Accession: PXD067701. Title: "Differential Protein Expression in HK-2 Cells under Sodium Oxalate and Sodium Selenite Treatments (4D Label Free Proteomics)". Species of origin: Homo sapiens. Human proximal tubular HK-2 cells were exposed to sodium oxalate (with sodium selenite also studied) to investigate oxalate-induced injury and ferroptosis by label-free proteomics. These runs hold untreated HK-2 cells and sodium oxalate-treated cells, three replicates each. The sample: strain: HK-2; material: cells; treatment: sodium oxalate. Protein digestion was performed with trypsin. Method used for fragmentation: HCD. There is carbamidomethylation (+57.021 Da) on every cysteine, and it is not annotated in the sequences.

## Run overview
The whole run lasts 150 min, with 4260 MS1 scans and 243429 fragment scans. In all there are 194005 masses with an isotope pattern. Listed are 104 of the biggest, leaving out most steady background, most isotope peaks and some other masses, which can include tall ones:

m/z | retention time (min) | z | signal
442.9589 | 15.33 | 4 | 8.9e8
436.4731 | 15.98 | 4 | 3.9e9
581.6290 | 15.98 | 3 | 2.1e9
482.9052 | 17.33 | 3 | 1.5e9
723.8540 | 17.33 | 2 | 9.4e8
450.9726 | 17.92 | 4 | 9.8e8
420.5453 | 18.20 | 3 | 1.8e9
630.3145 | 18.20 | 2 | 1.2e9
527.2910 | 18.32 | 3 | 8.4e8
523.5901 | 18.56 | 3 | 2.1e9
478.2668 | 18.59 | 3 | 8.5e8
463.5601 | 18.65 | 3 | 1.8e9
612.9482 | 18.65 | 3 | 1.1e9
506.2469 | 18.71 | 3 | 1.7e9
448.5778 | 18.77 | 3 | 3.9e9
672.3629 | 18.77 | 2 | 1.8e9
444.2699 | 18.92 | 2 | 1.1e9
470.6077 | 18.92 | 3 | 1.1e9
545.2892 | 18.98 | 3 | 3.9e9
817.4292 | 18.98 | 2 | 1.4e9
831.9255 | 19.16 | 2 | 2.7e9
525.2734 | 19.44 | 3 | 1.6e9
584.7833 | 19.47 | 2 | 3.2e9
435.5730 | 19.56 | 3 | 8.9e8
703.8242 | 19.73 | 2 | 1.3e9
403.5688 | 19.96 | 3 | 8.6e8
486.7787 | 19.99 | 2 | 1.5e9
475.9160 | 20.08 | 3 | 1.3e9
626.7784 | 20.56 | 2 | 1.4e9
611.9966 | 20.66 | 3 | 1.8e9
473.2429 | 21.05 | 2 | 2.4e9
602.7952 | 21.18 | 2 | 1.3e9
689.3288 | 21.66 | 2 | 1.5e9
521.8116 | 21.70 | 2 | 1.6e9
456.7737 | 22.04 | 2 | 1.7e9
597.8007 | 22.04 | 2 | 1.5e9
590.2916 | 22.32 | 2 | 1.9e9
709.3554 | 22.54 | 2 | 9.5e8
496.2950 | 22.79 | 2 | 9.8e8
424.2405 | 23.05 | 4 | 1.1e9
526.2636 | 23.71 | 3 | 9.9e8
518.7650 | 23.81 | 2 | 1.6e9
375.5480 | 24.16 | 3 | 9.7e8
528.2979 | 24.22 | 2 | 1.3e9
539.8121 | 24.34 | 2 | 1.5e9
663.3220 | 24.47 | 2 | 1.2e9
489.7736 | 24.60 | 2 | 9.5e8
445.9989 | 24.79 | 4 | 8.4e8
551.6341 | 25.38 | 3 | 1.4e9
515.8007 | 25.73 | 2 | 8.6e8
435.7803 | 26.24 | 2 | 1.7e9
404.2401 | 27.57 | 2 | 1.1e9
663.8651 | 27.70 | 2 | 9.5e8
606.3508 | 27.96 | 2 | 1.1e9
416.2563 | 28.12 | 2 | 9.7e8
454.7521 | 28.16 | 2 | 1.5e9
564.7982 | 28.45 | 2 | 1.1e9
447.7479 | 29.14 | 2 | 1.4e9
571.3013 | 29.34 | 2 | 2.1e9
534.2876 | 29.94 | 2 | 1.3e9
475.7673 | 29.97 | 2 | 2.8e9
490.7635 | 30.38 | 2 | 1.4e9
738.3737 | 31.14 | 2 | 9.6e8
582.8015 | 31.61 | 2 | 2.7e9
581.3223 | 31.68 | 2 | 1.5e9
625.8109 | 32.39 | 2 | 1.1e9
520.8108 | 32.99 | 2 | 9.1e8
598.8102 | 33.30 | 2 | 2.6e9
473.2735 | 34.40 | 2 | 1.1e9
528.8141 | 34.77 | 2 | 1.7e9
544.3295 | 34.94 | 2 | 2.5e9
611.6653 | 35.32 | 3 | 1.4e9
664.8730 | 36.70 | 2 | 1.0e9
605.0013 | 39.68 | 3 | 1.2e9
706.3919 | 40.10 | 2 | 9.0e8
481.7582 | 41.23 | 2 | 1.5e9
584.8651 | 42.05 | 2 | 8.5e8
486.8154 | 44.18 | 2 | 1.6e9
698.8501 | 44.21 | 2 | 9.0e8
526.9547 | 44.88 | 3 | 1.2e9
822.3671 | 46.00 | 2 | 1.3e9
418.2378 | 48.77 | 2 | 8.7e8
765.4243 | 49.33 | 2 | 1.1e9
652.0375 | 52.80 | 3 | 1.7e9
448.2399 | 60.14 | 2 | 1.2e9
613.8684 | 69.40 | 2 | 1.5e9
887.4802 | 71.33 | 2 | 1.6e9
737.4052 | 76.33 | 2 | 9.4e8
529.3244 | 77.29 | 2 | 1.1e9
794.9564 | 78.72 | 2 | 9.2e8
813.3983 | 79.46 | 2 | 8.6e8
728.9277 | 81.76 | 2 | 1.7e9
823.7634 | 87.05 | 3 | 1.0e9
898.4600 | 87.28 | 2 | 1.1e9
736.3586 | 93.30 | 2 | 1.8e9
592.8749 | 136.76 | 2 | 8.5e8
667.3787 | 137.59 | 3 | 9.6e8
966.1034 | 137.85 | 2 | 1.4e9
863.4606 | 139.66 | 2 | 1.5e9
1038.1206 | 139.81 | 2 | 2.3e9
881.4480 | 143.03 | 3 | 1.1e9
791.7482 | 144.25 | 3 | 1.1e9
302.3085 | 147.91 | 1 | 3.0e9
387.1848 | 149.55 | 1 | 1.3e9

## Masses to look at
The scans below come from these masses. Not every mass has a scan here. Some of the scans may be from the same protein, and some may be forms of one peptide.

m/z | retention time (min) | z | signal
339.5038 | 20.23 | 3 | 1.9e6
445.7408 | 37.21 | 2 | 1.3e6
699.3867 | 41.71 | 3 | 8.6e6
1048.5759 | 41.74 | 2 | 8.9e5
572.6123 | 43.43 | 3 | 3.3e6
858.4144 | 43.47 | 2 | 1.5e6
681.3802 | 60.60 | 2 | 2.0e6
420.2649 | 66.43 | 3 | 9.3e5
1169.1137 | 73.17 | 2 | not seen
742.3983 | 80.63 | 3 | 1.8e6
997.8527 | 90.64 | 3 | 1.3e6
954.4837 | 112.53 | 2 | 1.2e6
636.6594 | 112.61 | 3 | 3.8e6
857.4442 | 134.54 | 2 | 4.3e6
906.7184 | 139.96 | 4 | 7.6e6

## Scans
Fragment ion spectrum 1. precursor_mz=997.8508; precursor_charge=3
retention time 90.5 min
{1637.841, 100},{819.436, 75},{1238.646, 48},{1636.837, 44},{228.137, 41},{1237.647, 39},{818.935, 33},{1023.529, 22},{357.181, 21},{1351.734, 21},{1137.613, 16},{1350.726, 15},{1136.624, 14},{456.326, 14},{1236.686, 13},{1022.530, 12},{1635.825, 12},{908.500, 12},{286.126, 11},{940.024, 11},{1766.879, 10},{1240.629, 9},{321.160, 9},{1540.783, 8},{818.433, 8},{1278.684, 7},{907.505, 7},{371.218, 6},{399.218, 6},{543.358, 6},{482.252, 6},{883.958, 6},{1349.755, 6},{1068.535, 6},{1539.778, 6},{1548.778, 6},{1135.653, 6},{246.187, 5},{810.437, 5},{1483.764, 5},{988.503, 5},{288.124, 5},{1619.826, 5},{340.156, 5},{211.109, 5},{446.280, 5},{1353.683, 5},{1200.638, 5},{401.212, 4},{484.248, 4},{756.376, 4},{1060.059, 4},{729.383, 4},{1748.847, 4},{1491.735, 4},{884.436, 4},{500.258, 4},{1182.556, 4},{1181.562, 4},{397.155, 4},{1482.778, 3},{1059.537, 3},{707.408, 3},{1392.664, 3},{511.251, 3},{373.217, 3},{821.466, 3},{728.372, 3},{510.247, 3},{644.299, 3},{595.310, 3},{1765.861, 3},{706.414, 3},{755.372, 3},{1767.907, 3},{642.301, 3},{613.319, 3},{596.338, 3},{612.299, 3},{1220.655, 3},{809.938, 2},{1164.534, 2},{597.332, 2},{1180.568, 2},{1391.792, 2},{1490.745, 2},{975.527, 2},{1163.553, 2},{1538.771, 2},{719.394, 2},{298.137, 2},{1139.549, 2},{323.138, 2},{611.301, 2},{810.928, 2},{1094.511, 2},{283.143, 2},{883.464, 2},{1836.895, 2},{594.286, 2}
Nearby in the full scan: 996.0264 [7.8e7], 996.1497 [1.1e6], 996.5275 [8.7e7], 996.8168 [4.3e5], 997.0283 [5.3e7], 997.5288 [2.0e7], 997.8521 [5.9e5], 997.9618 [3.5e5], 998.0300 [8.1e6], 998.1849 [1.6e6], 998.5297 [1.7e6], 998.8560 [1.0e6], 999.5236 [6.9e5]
Annotation:
ion	m/z
y6	719.394
y9	1068.535
y11	1278.684
y15	1636.837
y15 2+	818.935
y18 2+	975.527
y23 2+	1200.638
y14-NH3	1490.745
y15-NH3	1619.826
b16-NH3	1538.771
Assignment: TAFSANPANPAILSEASAPIPHDGNLYPR (0.50); or LGDSHDLQRFLSDFRDLMSWINGIR (0.15)
More than one peptide fits the precursor and some of the fragments.

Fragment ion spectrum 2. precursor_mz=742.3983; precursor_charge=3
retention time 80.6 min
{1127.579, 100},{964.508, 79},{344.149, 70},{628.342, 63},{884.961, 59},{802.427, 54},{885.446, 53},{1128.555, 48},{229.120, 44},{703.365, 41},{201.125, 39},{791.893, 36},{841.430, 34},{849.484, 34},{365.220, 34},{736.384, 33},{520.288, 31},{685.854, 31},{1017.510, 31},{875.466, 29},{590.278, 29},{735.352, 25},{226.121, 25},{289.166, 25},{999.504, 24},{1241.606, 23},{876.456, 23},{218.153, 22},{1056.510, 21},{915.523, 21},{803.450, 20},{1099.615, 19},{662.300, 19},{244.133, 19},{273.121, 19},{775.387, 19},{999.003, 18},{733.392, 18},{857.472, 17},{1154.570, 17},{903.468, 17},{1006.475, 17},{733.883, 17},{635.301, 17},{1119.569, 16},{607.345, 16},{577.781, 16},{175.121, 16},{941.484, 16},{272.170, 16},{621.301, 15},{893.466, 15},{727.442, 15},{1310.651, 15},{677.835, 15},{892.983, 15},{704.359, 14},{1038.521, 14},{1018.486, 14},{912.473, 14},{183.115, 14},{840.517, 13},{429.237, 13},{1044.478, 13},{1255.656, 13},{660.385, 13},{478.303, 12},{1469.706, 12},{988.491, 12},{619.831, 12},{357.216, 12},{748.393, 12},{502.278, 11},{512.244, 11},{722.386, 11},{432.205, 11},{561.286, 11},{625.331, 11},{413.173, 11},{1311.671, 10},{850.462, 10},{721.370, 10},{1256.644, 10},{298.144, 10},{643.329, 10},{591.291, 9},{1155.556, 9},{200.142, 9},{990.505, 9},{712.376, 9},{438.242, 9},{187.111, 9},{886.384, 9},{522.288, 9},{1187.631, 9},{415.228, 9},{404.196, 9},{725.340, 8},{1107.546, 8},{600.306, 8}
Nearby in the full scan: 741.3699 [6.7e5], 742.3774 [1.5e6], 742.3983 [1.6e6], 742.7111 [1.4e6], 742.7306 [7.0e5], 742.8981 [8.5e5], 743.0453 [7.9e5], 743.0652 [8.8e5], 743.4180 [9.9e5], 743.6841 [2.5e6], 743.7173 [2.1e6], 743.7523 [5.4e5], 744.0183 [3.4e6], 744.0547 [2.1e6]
Annotation:
ion	m/z
y1	175.121
y2	289.166
y3	404.196
y4	590.278
y5	703.365
y6	802.427
y7	915.523
y8 2+	522.288
y10	1187.631
b6	660.385
b9	875.466
b9 2+	438.242
b10	1038.521
b13	1310.651
b14 2+	712.376
b9-H2O	857.472
b9-H2O 2+	429.237
b11-H2O	1107.546
b19-NH3 2+	1017.510
prec-H2O 3+	736.384
Assignment: HPNLVVGGTYSGQIVLWDNR (0.99)

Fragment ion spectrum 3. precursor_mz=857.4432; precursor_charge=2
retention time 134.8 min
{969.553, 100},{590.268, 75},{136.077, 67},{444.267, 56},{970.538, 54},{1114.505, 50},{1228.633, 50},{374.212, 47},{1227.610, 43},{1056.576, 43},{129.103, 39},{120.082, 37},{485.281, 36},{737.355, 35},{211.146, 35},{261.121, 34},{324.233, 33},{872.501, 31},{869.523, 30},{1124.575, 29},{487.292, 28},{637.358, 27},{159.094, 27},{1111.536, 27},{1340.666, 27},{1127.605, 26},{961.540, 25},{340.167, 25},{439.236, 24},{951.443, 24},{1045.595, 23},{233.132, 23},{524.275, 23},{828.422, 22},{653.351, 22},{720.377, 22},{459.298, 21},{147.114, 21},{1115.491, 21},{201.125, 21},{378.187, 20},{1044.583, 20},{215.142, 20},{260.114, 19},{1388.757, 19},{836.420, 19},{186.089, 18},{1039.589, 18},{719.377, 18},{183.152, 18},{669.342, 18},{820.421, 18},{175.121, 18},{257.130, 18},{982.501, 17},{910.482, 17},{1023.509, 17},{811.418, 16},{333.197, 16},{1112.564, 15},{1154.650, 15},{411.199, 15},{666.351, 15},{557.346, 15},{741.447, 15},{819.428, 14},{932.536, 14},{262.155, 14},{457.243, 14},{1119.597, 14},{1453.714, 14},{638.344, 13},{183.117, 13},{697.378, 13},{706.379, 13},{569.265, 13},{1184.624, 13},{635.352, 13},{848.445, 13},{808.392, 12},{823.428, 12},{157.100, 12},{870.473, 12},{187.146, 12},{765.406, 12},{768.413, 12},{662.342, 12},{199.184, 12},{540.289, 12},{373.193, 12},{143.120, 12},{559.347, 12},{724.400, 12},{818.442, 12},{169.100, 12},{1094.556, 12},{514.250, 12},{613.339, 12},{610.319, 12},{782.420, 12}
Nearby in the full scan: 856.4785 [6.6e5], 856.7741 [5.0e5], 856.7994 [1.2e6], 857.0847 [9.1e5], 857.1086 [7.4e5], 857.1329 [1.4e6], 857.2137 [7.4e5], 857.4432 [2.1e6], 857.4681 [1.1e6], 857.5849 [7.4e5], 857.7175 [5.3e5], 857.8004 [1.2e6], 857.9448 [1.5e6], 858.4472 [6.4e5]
Annotation:
ion	m/z
y1	147.114
y3	378.187
y5	590.268
y7	836.420
y8	951.443
y9	1114.505
y11	1340.666
y12	1453.714
b2	261.121
b3	374.212
b4	487.292
y1-H2O	129.103
a2	233.132
a4	459.298
prec-H2O 2+	848.445
imm. F	120.082
imm. Y	136.077
Assignment: YPLIIYDVFPDACK (0.99)

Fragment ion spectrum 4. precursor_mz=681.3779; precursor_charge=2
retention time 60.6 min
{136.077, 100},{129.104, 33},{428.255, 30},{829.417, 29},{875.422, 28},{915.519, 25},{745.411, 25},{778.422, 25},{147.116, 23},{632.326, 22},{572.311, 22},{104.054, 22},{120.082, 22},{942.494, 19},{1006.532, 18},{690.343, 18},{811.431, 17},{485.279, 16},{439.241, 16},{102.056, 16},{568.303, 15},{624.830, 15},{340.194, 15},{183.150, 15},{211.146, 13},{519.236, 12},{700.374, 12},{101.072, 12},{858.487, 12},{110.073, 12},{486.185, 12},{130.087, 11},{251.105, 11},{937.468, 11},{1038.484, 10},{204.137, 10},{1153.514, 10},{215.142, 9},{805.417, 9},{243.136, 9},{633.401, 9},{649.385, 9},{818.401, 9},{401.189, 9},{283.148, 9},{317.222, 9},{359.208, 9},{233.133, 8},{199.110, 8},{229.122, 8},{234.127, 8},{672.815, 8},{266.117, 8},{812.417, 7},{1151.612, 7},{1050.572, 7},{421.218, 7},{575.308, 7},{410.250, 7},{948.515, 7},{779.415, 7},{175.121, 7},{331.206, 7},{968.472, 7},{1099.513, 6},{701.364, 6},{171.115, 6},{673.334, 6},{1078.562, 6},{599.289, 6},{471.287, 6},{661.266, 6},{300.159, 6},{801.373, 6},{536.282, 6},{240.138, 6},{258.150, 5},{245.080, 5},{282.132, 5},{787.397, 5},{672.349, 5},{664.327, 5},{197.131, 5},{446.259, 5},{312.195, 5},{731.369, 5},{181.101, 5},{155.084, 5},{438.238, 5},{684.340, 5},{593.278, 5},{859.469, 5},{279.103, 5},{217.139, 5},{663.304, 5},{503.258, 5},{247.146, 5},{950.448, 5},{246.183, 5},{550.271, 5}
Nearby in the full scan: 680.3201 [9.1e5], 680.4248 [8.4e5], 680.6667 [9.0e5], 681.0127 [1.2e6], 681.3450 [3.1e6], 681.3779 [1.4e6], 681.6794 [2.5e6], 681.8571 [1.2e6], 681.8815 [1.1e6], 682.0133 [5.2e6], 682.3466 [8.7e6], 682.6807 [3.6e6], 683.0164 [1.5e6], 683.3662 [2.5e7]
Annotation:
ion	m/z
y1	147.116
y2	204.137
y3	317.222
y9	937.468
y10	1050.572
y11	1151.612
y12 2+	624.830
b2	211.146
b3	312.195
b8	811.431
y1-H2O	129.104
y1-NH3	130.087
y8-NH3	805.417
a2	183.150
imm. E	102.056
imm. Y	136.077
Assignment: IPTIDAEAYAIGK (0.85)

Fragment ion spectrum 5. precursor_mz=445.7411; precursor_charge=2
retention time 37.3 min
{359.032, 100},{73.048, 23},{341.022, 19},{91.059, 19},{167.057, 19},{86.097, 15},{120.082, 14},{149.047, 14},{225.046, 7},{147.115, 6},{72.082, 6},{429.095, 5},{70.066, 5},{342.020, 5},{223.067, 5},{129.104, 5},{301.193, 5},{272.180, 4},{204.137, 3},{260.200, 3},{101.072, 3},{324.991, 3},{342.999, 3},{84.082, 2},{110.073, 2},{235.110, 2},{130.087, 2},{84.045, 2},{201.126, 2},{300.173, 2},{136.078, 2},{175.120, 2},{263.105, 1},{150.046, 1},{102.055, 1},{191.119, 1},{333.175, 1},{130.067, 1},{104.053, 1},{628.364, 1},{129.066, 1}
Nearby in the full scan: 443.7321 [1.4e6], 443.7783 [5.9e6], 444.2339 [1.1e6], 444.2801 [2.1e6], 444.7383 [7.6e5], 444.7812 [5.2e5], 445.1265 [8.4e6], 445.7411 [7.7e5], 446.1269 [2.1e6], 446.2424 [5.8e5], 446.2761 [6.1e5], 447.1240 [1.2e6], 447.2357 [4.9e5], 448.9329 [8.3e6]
Annotation:
ion	m/z
y1	147.115
y2	204.137
y3	301.193
y6	628.364
b2	263.105
y1-H2O	129.104
y1-NH3	130.087
a2	235.110
imm. P	70.066
imm. V	72.082
imm. K-NH3	84.082
imm. L/I	86.097
imm. F	120.082
Assignment: FDIDVPGK (0.40)

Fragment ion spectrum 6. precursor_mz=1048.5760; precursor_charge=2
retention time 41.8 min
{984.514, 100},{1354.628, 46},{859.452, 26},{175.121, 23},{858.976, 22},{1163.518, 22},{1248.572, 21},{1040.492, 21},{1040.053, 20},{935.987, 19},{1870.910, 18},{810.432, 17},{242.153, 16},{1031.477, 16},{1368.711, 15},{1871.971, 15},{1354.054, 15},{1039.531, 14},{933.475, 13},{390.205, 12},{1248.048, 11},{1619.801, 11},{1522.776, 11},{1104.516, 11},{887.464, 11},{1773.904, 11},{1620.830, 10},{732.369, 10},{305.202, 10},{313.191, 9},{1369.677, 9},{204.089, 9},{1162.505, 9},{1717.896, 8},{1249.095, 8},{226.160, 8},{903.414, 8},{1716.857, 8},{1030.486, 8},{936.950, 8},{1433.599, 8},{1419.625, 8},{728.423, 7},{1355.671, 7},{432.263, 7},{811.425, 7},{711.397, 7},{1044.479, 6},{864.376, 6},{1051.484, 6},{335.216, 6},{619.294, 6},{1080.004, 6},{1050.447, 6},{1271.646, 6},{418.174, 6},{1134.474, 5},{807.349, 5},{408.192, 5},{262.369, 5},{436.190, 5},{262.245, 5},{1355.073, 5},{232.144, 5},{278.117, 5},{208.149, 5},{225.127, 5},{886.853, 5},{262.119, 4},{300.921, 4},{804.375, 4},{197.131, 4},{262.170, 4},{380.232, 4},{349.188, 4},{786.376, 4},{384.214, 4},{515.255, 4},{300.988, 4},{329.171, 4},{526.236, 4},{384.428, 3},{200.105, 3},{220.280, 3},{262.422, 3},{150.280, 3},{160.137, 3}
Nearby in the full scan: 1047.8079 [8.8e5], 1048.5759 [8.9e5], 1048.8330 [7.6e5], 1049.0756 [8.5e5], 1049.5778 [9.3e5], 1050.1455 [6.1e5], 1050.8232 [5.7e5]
Annotation:
ion	m/z
y1	175.121
y2	232.144
y4	526.236
y11	1271.646
y12	1368.711
y14	1522.776
y15 2+	810.432
y16	1716.857
y17	1773.904
y17 2+	887.464
y18 2+	935.987
y19 2+	984.514
b4	380.232
b8	728.423
b3-H2O	305.202
prec-NH3 2+	1040.053
int(PPGP)	349.188
Assignment: KPPGPPPGPPPPQVVQMYGR (0.99)

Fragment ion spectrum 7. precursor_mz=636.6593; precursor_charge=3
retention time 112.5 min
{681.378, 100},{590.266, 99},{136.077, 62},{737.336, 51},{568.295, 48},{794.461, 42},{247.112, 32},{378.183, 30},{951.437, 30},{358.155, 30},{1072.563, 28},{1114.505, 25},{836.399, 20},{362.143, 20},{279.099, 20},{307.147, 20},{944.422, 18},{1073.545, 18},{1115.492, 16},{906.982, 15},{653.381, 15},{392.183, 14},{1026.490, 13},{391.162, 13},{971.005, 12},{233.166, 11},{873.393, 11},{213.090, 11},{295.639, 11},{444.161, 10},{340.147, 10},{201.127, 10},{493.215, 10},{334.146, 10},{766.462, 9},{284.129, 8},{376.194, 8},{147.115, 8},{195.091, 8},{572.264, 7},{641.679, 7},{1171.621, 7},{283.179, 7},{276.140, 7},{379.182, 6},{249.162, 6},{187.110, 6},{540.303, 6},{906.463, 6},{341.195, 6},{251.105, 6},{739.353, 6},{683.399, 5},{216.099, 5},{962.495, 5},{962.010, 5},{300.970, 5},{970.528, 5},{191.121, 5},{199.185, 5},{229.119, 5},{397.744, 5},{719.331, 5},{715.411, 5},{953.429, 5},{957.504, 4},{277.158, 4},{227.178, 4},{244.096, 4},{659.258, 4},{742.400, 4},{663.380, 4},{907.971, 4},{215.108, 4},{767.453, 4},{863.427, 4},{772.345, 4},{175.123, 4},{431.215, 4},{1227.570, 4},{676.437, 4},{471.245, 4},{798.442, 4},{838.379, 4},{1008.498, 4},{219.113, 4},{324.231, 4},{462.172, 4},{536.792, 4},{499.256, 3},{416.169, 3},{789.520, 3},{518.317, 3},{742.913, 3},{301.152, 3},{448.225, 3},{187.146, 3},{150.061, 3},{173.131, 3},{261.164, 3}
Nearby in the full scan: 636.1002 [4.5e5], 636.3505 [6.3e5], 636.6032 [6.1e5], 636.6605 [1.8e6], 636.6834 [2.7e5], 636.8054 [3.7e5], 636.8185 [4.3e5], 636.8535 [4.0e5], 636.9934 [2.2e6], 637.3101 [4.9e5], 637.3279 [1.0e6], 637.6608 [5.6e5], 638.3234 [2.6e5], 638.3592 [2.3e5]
Relative to scan 3, the neutral mass is about 194.08 Da heavier. Shared peaks include scan 3's y1, y3, y5, y8 and y9. Shifted by that mass: scan 3's b3 to 568.295 (b5 here), b4 to 681.378 (b6 here).
Annotation:
ion	m/z
y1	147.115
y2	307.147
y3	378.183
y4	493.215
y4 2+	247.112
y5	590.266
y5 2+	295.639
y6	737.336
y7	836.399
y8	951.437
y9	1114.505
y10	1227.570
b2	195.091
b3	358.155
b5	568.295
b6	681.378
b6 2+	341.195
b7	794.461
b9	1072.563
b9 2+	536.792
b10	1171.621
y5-H2O	572.264
y6-H2O	719.331
b3-H2O	340.147
b6-H2O	663.380
a5	540.303
a6	653.381
int(LI-CO)	199.185
int(PD)	213.090
int(LI)	227.178
int(IY-CO)	249.162
int(YD-CO)	251.105
int(IY)	277.158
int(YD)	279.099
int(PDA)	284.129
int(PLI)	324.231
int(IYD)	392.183
int(PDAC)	444.161
int(PLIIYD)	715.411
imm. Y	136.077
Assignment: HGYPLIIYDVFPDACK (0.99)

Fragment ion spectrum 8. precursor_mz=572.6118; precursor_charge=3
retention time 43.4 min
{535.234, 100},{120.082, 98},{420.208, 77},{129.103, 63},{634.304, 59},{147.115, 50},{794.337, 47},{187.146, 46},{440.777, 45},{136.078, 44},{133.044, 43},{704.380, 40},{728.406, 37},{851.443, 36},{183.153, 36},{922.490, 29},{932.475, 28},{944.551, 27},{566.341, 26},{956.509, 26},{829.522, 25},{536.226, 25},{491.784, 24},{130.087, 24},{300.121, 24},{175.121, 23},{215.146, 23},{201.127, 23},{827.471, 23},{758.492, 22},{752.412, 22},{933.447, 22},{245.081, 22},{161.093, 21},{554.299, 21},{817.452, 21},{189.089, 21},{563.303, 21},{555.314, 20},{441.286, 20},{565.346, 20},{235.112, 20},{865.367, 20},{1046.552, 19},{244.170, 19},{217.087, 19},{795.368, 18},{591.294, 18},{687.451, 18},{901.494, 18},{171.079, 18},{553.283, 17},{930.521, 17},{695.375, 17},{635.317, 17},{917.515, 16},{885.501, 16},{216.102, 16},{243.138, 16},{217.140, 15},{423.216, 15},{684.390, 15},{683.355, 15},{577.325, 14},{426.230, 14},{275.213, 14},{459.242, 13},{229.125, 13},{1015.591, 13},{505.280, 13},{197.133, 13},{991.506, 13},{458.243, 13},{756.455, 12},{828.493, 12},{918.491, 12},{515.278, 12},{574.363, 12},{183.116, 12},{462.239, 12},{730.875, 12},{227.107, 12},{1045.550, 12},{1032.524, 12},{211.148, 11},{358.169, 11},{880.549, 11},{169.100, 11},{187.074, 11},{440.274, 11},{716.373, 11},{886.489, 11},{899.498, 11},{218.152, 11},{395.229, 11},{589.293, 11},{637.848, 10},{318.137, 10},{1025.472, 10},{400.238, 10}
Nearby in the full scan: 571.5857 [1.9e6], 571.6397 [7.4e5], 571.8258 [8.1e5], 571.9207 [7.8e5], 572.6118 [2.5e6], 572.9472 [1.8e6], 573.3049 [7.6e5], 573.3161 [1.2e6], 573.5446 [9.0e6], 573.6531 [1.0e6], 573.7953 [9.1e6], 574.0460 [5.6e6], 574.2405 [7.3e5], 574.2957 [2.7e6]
Annotation:
ion	m/z
y1	175.121
y4	420.208
y5	535.234
y6	634.304
y7	794.337
y8	865.367
b6	591.294
b7	704.380
b8	851.443
b8 2+	426.230
b9	922.490
a6	563.303
imm. F	120.082
imm. C(cam)	133.044
Assignment: SPTHPALFACVDGMGR (0.99)

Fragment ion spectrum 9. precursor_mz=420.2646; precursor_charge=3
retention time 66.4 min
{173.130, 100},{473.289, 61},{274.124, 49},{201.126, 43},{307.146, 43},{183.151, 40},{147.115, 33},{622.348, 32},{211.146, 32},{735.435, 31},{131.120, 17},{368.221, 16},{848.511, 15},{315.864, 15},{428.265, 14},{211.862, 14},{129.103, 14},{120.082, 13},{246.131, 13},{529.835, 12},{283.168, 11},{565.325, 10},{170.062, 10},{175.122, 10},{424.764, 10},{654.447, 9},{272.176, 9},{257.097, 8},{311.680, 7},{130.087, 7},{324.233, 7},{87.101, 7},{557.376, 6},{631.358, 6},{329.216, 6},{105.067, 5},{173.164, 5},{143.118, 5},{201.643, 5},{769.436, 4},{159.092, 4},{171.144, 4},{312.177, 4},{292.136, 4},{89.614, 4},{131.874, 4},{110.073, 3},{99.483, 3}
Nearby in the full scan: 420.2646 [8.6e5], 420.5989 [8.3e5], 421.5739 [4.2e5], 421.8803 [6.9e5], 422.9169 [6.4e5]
Annotation:
ion	m/z
y1	175.122
y2	272.176
y4	428.265
y5	565.325
y5 2+	283.168
y6	622.348
y6 2+	311.680
y7	735.435
y7 2+	368.221
y8	848.511
y8 2+	424.764
y9 2+	473.289
y9 3+	315.864
y10 2+	529.835
b2	201.126
a2	173.130
int(LP-CO)	183.151
int(LP)	211.146
int(ILP)	324.233
imm. H	110.073
Assignment: SILPLLGHGVPR (0.99)

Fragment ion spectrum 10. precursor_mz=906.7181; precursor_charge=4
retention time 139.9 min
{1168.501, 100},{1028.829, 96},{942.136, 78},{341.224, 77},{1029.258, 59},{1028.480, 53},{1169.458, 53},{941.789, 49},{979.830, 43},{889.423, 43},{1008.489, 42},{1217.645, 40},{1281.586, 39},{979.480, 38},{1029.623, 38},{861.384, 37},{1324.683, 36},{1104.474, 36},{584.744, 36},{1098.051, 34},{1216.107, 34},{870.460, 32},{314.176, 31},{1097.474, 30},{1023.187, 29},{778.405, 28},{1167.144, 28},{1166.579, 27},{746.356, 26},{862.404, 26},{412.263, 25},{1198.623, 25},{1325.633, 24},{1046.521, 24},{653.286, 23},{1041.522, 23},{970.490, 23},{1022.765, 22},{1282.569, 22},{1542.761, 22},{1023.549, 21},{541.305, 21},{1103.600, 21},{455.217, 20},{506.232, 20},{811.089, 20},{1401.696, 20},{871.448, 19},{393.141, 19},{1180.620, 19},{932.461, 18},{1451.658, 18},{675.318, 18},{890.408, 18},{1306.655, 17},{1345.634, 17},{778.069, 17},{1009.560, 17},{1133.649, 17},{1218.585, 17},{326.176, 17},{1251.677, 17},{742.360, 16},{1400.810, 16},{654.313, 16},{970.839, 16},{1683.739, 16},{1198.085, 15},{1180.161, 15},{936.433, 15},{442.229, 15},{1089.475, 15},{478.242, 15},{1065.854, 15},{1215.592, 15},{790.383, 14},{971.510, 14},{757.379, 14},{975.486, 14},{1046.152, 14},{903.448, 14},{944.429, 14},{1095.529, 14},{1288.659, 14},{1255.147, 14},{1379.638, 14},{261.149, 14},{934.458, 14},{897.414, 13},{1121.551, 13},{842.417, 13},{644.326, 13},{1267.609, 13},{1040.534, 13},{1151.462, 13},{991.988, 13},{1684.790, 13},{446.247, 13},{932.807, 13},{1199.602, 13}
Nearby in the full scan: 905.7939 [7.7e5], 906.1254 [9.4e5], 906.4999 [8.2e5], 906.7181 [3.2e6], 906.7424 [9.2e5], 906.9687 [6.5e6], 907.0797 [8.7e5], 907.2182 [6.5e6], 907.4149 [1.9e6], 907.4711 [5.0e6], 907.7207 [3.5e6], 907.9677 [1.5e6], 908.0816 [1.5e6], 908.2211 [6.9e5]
Annotation:
ion	m/z
y2	261.149
y5	653.286
y7	889.423
y11	1345.634
y14	1683.739
y16 2+	934.458
y21 2+	1215.592
b3	341.224
b4	412.263
b5	541.305
y15-NH3 2+	890.408
y18-NH3 2+	1046.521
y23-NH3 2+	1306.655
b16-NH3 2+	870.460
Assignment: VQLAEPDLEQAAHLIQALSNHEDVIHVYDNIE (0.90)

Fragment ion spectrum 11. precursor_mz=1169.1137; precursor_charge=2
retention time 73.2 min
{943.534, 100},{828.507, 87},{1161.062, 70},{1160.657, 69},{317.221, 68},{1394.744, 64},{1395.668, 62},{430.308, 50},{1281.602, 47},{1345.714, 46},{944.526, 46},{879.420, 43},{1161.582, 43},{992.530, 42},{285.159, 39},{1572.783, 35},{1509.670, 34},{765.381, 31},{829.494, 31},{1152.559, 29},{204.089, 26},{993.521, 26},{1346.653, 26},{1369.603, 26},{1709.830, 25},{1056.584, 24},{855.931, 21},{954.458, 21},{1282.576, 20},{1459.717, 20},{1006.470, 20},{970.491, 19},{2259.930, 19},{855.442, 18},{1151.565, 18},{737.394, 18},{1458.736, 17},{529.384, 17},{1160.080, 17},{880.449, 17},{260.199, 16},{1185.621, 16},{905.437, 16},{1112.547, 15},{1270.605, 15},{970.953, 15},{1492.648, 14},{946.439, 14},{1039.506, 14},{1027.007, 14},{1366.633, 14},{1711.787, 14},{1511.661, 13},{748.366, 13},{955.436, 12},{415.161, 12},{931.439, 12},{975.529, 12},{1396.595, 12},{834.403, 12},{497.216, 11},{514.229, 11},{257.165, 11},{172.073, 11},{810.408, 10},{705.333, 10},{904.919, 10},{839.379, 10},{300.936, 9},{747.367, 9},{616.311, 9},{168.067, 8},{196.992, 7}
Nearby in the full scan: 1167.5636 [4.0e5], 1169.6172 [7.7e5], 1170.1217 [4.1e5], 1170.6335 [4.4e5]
Annotation:
ion	m/z
y2	260.199
y3	317.221
y4	430.308
y5	529.384
y8	828.507
y9	943.534
y10	1056.584
y12	1345.714
y13	1458.736
y14	1572.783
y15	1709.830
y15 2+	855.442
y17 2+	970.491
y18 2+	1027.007
b2	172.073
b3	285.159
b7	765.381
b8	879.420
b9	992.530
b10	1152.559
b11	1281.602
b16 2+	904.919
b17 2+	954.458
b19 2+	1039.506
b7-H2O	747.367
b7-NH3	748.366
b13-NH3	1492.648
b15-NH3 2+	839.379
a3	257.165
prec-H2O 2+	1160.080
int(N[+0.9840]GQN)	415.161
Assignment: NGLLTEHNICEIN[+0.9840]GQNVIGLK (0.90); or NGLLTEHNICEINGQN[+0.9840]VIGLK (0.05)
Same sequence; the site is what is uncertain.

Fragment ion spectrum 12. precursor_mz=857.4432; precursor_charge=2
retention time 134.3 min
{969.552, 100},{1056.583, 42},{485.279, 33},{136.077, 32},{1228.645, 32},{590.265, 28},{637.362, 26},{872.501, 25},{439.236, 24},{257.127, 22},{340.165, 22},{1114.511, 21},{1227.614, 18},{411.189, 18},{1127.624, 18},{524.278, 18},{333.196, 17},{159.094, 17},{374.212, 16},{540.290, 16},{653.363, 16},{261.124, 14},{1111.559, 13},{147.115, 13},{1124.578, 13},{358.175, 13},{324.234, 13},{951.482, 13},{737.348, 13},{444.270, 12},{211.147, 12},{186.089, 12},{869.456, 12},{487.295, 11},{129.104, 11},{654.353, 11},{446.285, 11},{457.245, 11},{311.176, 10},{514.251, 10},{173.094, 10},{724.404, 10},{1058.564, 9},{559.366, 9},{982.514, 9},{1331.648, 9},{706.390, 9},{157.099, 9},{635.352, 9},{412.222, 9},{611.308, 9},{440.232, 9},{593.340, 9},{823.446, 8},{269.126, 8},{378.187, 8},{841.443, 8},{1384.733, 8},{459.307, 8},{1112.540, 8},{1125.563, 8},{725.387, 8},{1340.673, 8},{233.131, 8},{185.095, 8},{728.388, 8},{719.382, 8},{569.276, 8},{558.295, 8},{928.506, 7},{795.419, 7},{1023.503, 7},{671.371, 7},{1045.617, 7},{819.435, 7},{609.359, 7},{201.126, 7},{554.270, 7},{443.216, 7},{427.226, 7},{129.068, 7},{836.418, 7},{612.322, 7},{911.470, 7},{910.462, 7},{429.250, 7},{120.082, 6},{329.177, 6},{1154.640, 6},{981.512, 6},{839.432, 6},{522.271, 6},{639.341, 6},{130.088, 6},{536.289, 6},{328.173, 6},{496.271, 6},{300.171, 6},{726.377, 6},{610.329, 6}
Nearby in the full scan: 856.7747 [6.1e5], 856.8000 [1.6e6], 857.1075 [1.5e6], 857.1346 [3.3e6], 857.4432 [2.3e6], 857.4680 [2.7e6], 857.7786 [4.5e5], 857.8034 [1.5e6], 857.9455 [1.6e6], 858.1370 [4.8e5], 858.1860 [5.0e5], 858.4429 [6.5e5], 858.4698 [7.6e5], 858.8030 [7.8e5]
Same precursor as scan 3 and at about the same time. Recurring here: that scan's b3, b4, y1, y3, y5, y7, y9 and y11.
Annotation:
ion	m/z
y1	147.115
y3	378.187
y5	590.265
y6	737.348
y7	836.418
y9	1114.511
y11	1340.673
b2	261.124
b3	374.212
b4	487.295
y1-H2O	129.104
y1-NH3	130.088
a2	233.131
imm. F	120.082
imm. Y	136.077
Assignment: YPLIIYDVFPDACK (0.85)

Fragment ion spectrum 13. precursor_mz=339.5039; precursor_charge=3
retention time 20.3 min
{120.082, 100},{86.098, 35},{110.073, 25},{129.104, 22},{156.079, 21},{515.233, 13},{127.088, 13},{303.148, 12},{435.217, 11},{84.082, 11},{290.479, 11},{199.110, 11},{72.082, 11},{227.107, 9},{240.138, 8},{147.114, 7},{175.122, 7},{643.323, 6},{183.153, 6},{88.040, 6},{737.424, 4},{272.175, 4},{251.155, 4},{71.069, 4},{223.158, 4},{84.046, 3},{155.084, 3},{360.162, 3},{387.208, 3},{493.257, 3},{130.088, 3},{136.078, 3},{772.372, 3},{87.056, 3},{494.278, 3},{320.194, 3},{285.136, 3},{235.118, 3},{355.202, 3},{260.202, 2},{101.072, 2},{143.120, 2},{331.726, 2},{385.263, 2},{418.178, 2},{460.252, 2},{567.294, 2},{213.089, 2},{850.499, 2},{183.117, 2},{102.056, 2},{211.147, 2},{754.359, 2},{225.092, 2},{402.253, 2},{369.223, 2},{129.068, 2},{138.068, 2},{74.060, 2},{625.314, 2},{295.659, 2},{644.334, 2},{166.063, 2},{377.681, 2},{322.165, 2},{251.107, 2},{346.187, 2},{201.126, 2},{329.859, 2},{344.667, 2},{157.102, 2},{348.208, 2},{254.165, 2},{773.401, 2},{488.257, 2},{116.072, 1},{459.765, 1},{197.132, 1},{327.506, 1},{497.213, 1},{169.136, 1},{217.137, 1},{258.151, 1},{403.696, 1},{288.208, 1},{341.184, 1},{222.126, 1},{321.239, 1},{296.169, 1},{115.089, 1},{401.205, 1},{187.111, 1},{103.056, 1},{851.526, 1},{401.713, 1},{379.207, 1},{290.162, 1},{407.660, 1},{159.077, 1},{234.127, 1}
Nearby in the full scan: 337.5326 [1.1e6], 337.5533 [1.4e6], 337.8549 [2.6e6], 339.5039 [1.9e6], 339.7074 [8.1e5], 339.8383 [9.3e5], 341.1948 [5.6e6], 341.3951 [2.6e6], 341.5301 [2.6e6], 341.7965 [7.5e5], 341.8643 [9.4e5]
Annotation:
ion	m/z
y1	156.079
y2	303.148
y3	418.178
y4	515.233
y5	643.323
y5 2+	322.165
y6	772.372
y7 2+	435.217
y7 3+	290.479
y1-H2O	138.068
y2-H2O	285.136
y5-H2O	625.314
y6-H2O	754.359
y6-H2O 2+	377.681
a2	217.137
int(PE-CO)	199.110
int(PD)	213.089
int(PE)	227.107
int(KPD)	341.184
int(PEK)	355.202
int(PDF)	360.162
int(KPDF)	488.257
imm. E-H2O	84.046
imm. K-NH3	84.082
imm. D	88.040
imm. E	102.056
imm. H	110.073
imm. F	120.082
Assignment: FPEKPDFH (0.99)

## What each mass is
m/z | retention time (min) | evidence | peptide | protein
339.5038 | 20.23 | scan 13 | FPEKPDFH | ADK
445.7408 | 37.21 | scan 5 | FDIDVPGK (only a guess) | NIT2, if the peptide is right
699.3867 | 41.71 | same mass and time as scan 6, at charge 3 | KPPGPPPGPPPPQVVQMYGR | WBP11
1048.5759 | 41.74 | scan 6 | KPPGPPPGPPPPQVVQMYGR | WBP11
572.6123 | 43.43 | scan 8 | SPTHPALFACVDGMGR | DYNC1I2
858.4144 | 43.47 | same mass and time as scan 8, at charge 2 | SPTHPALFACVDGMGR | DYNC1I2
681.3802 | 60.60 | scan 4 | IPTIDAEAYAIGK | RBBP6
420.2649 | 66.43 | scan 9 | SILPLLGHGVPR | WBP11
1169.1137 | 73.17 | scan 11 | NGLLTEHNICEIN[+0.9840]GQNVIGLK (site uncertain) | SDCBP
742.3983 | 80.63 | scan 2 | HPNLVVGGTYSGQIVLWDNR | DYNC1I2 (or a close relative)
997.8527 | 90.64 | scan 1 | TAFSANPANPAILSEASAPIPHDGNLYPR (only a guess) | SDCBP, if the peptide is right
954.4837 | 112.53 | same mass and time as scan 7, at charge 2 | HGYPLIIYDVFPDACK | HIBADH
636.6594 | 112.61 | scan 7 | HGYPLIIYDVFPDACK | HIBADH
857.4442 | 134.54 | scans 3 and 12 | YPLIIYDVFPDACK | HIBADH
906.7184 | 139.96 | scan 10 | VQLAEPDLEQAAHLIQALSNHEDVIHVYDNIE | TACO1

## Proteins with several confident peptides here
- Scans 2 and 8: 2 peptides of Cytoplasmic dynein 1 intermediate chain 2 (DYNC1I2, Q13409). These scans cover residues 344-363 and 533-548 of its 638 residues. 1 of the peptides could also come from a close relative.
- Scans 3, 7 and 12: 2 peptides of 3-hydroxyisobutyrate dehydrogenase, mitochondrial (HIBADH, P31937). These scans cover residues 61-76 of its 336 residues.
- Scans 6 and 9: 2 peptides of WW domain-binding protein 11 (WBP11, Q9Y2W2). These scans cover residues 181-192 and 198-217 of its 641 residues.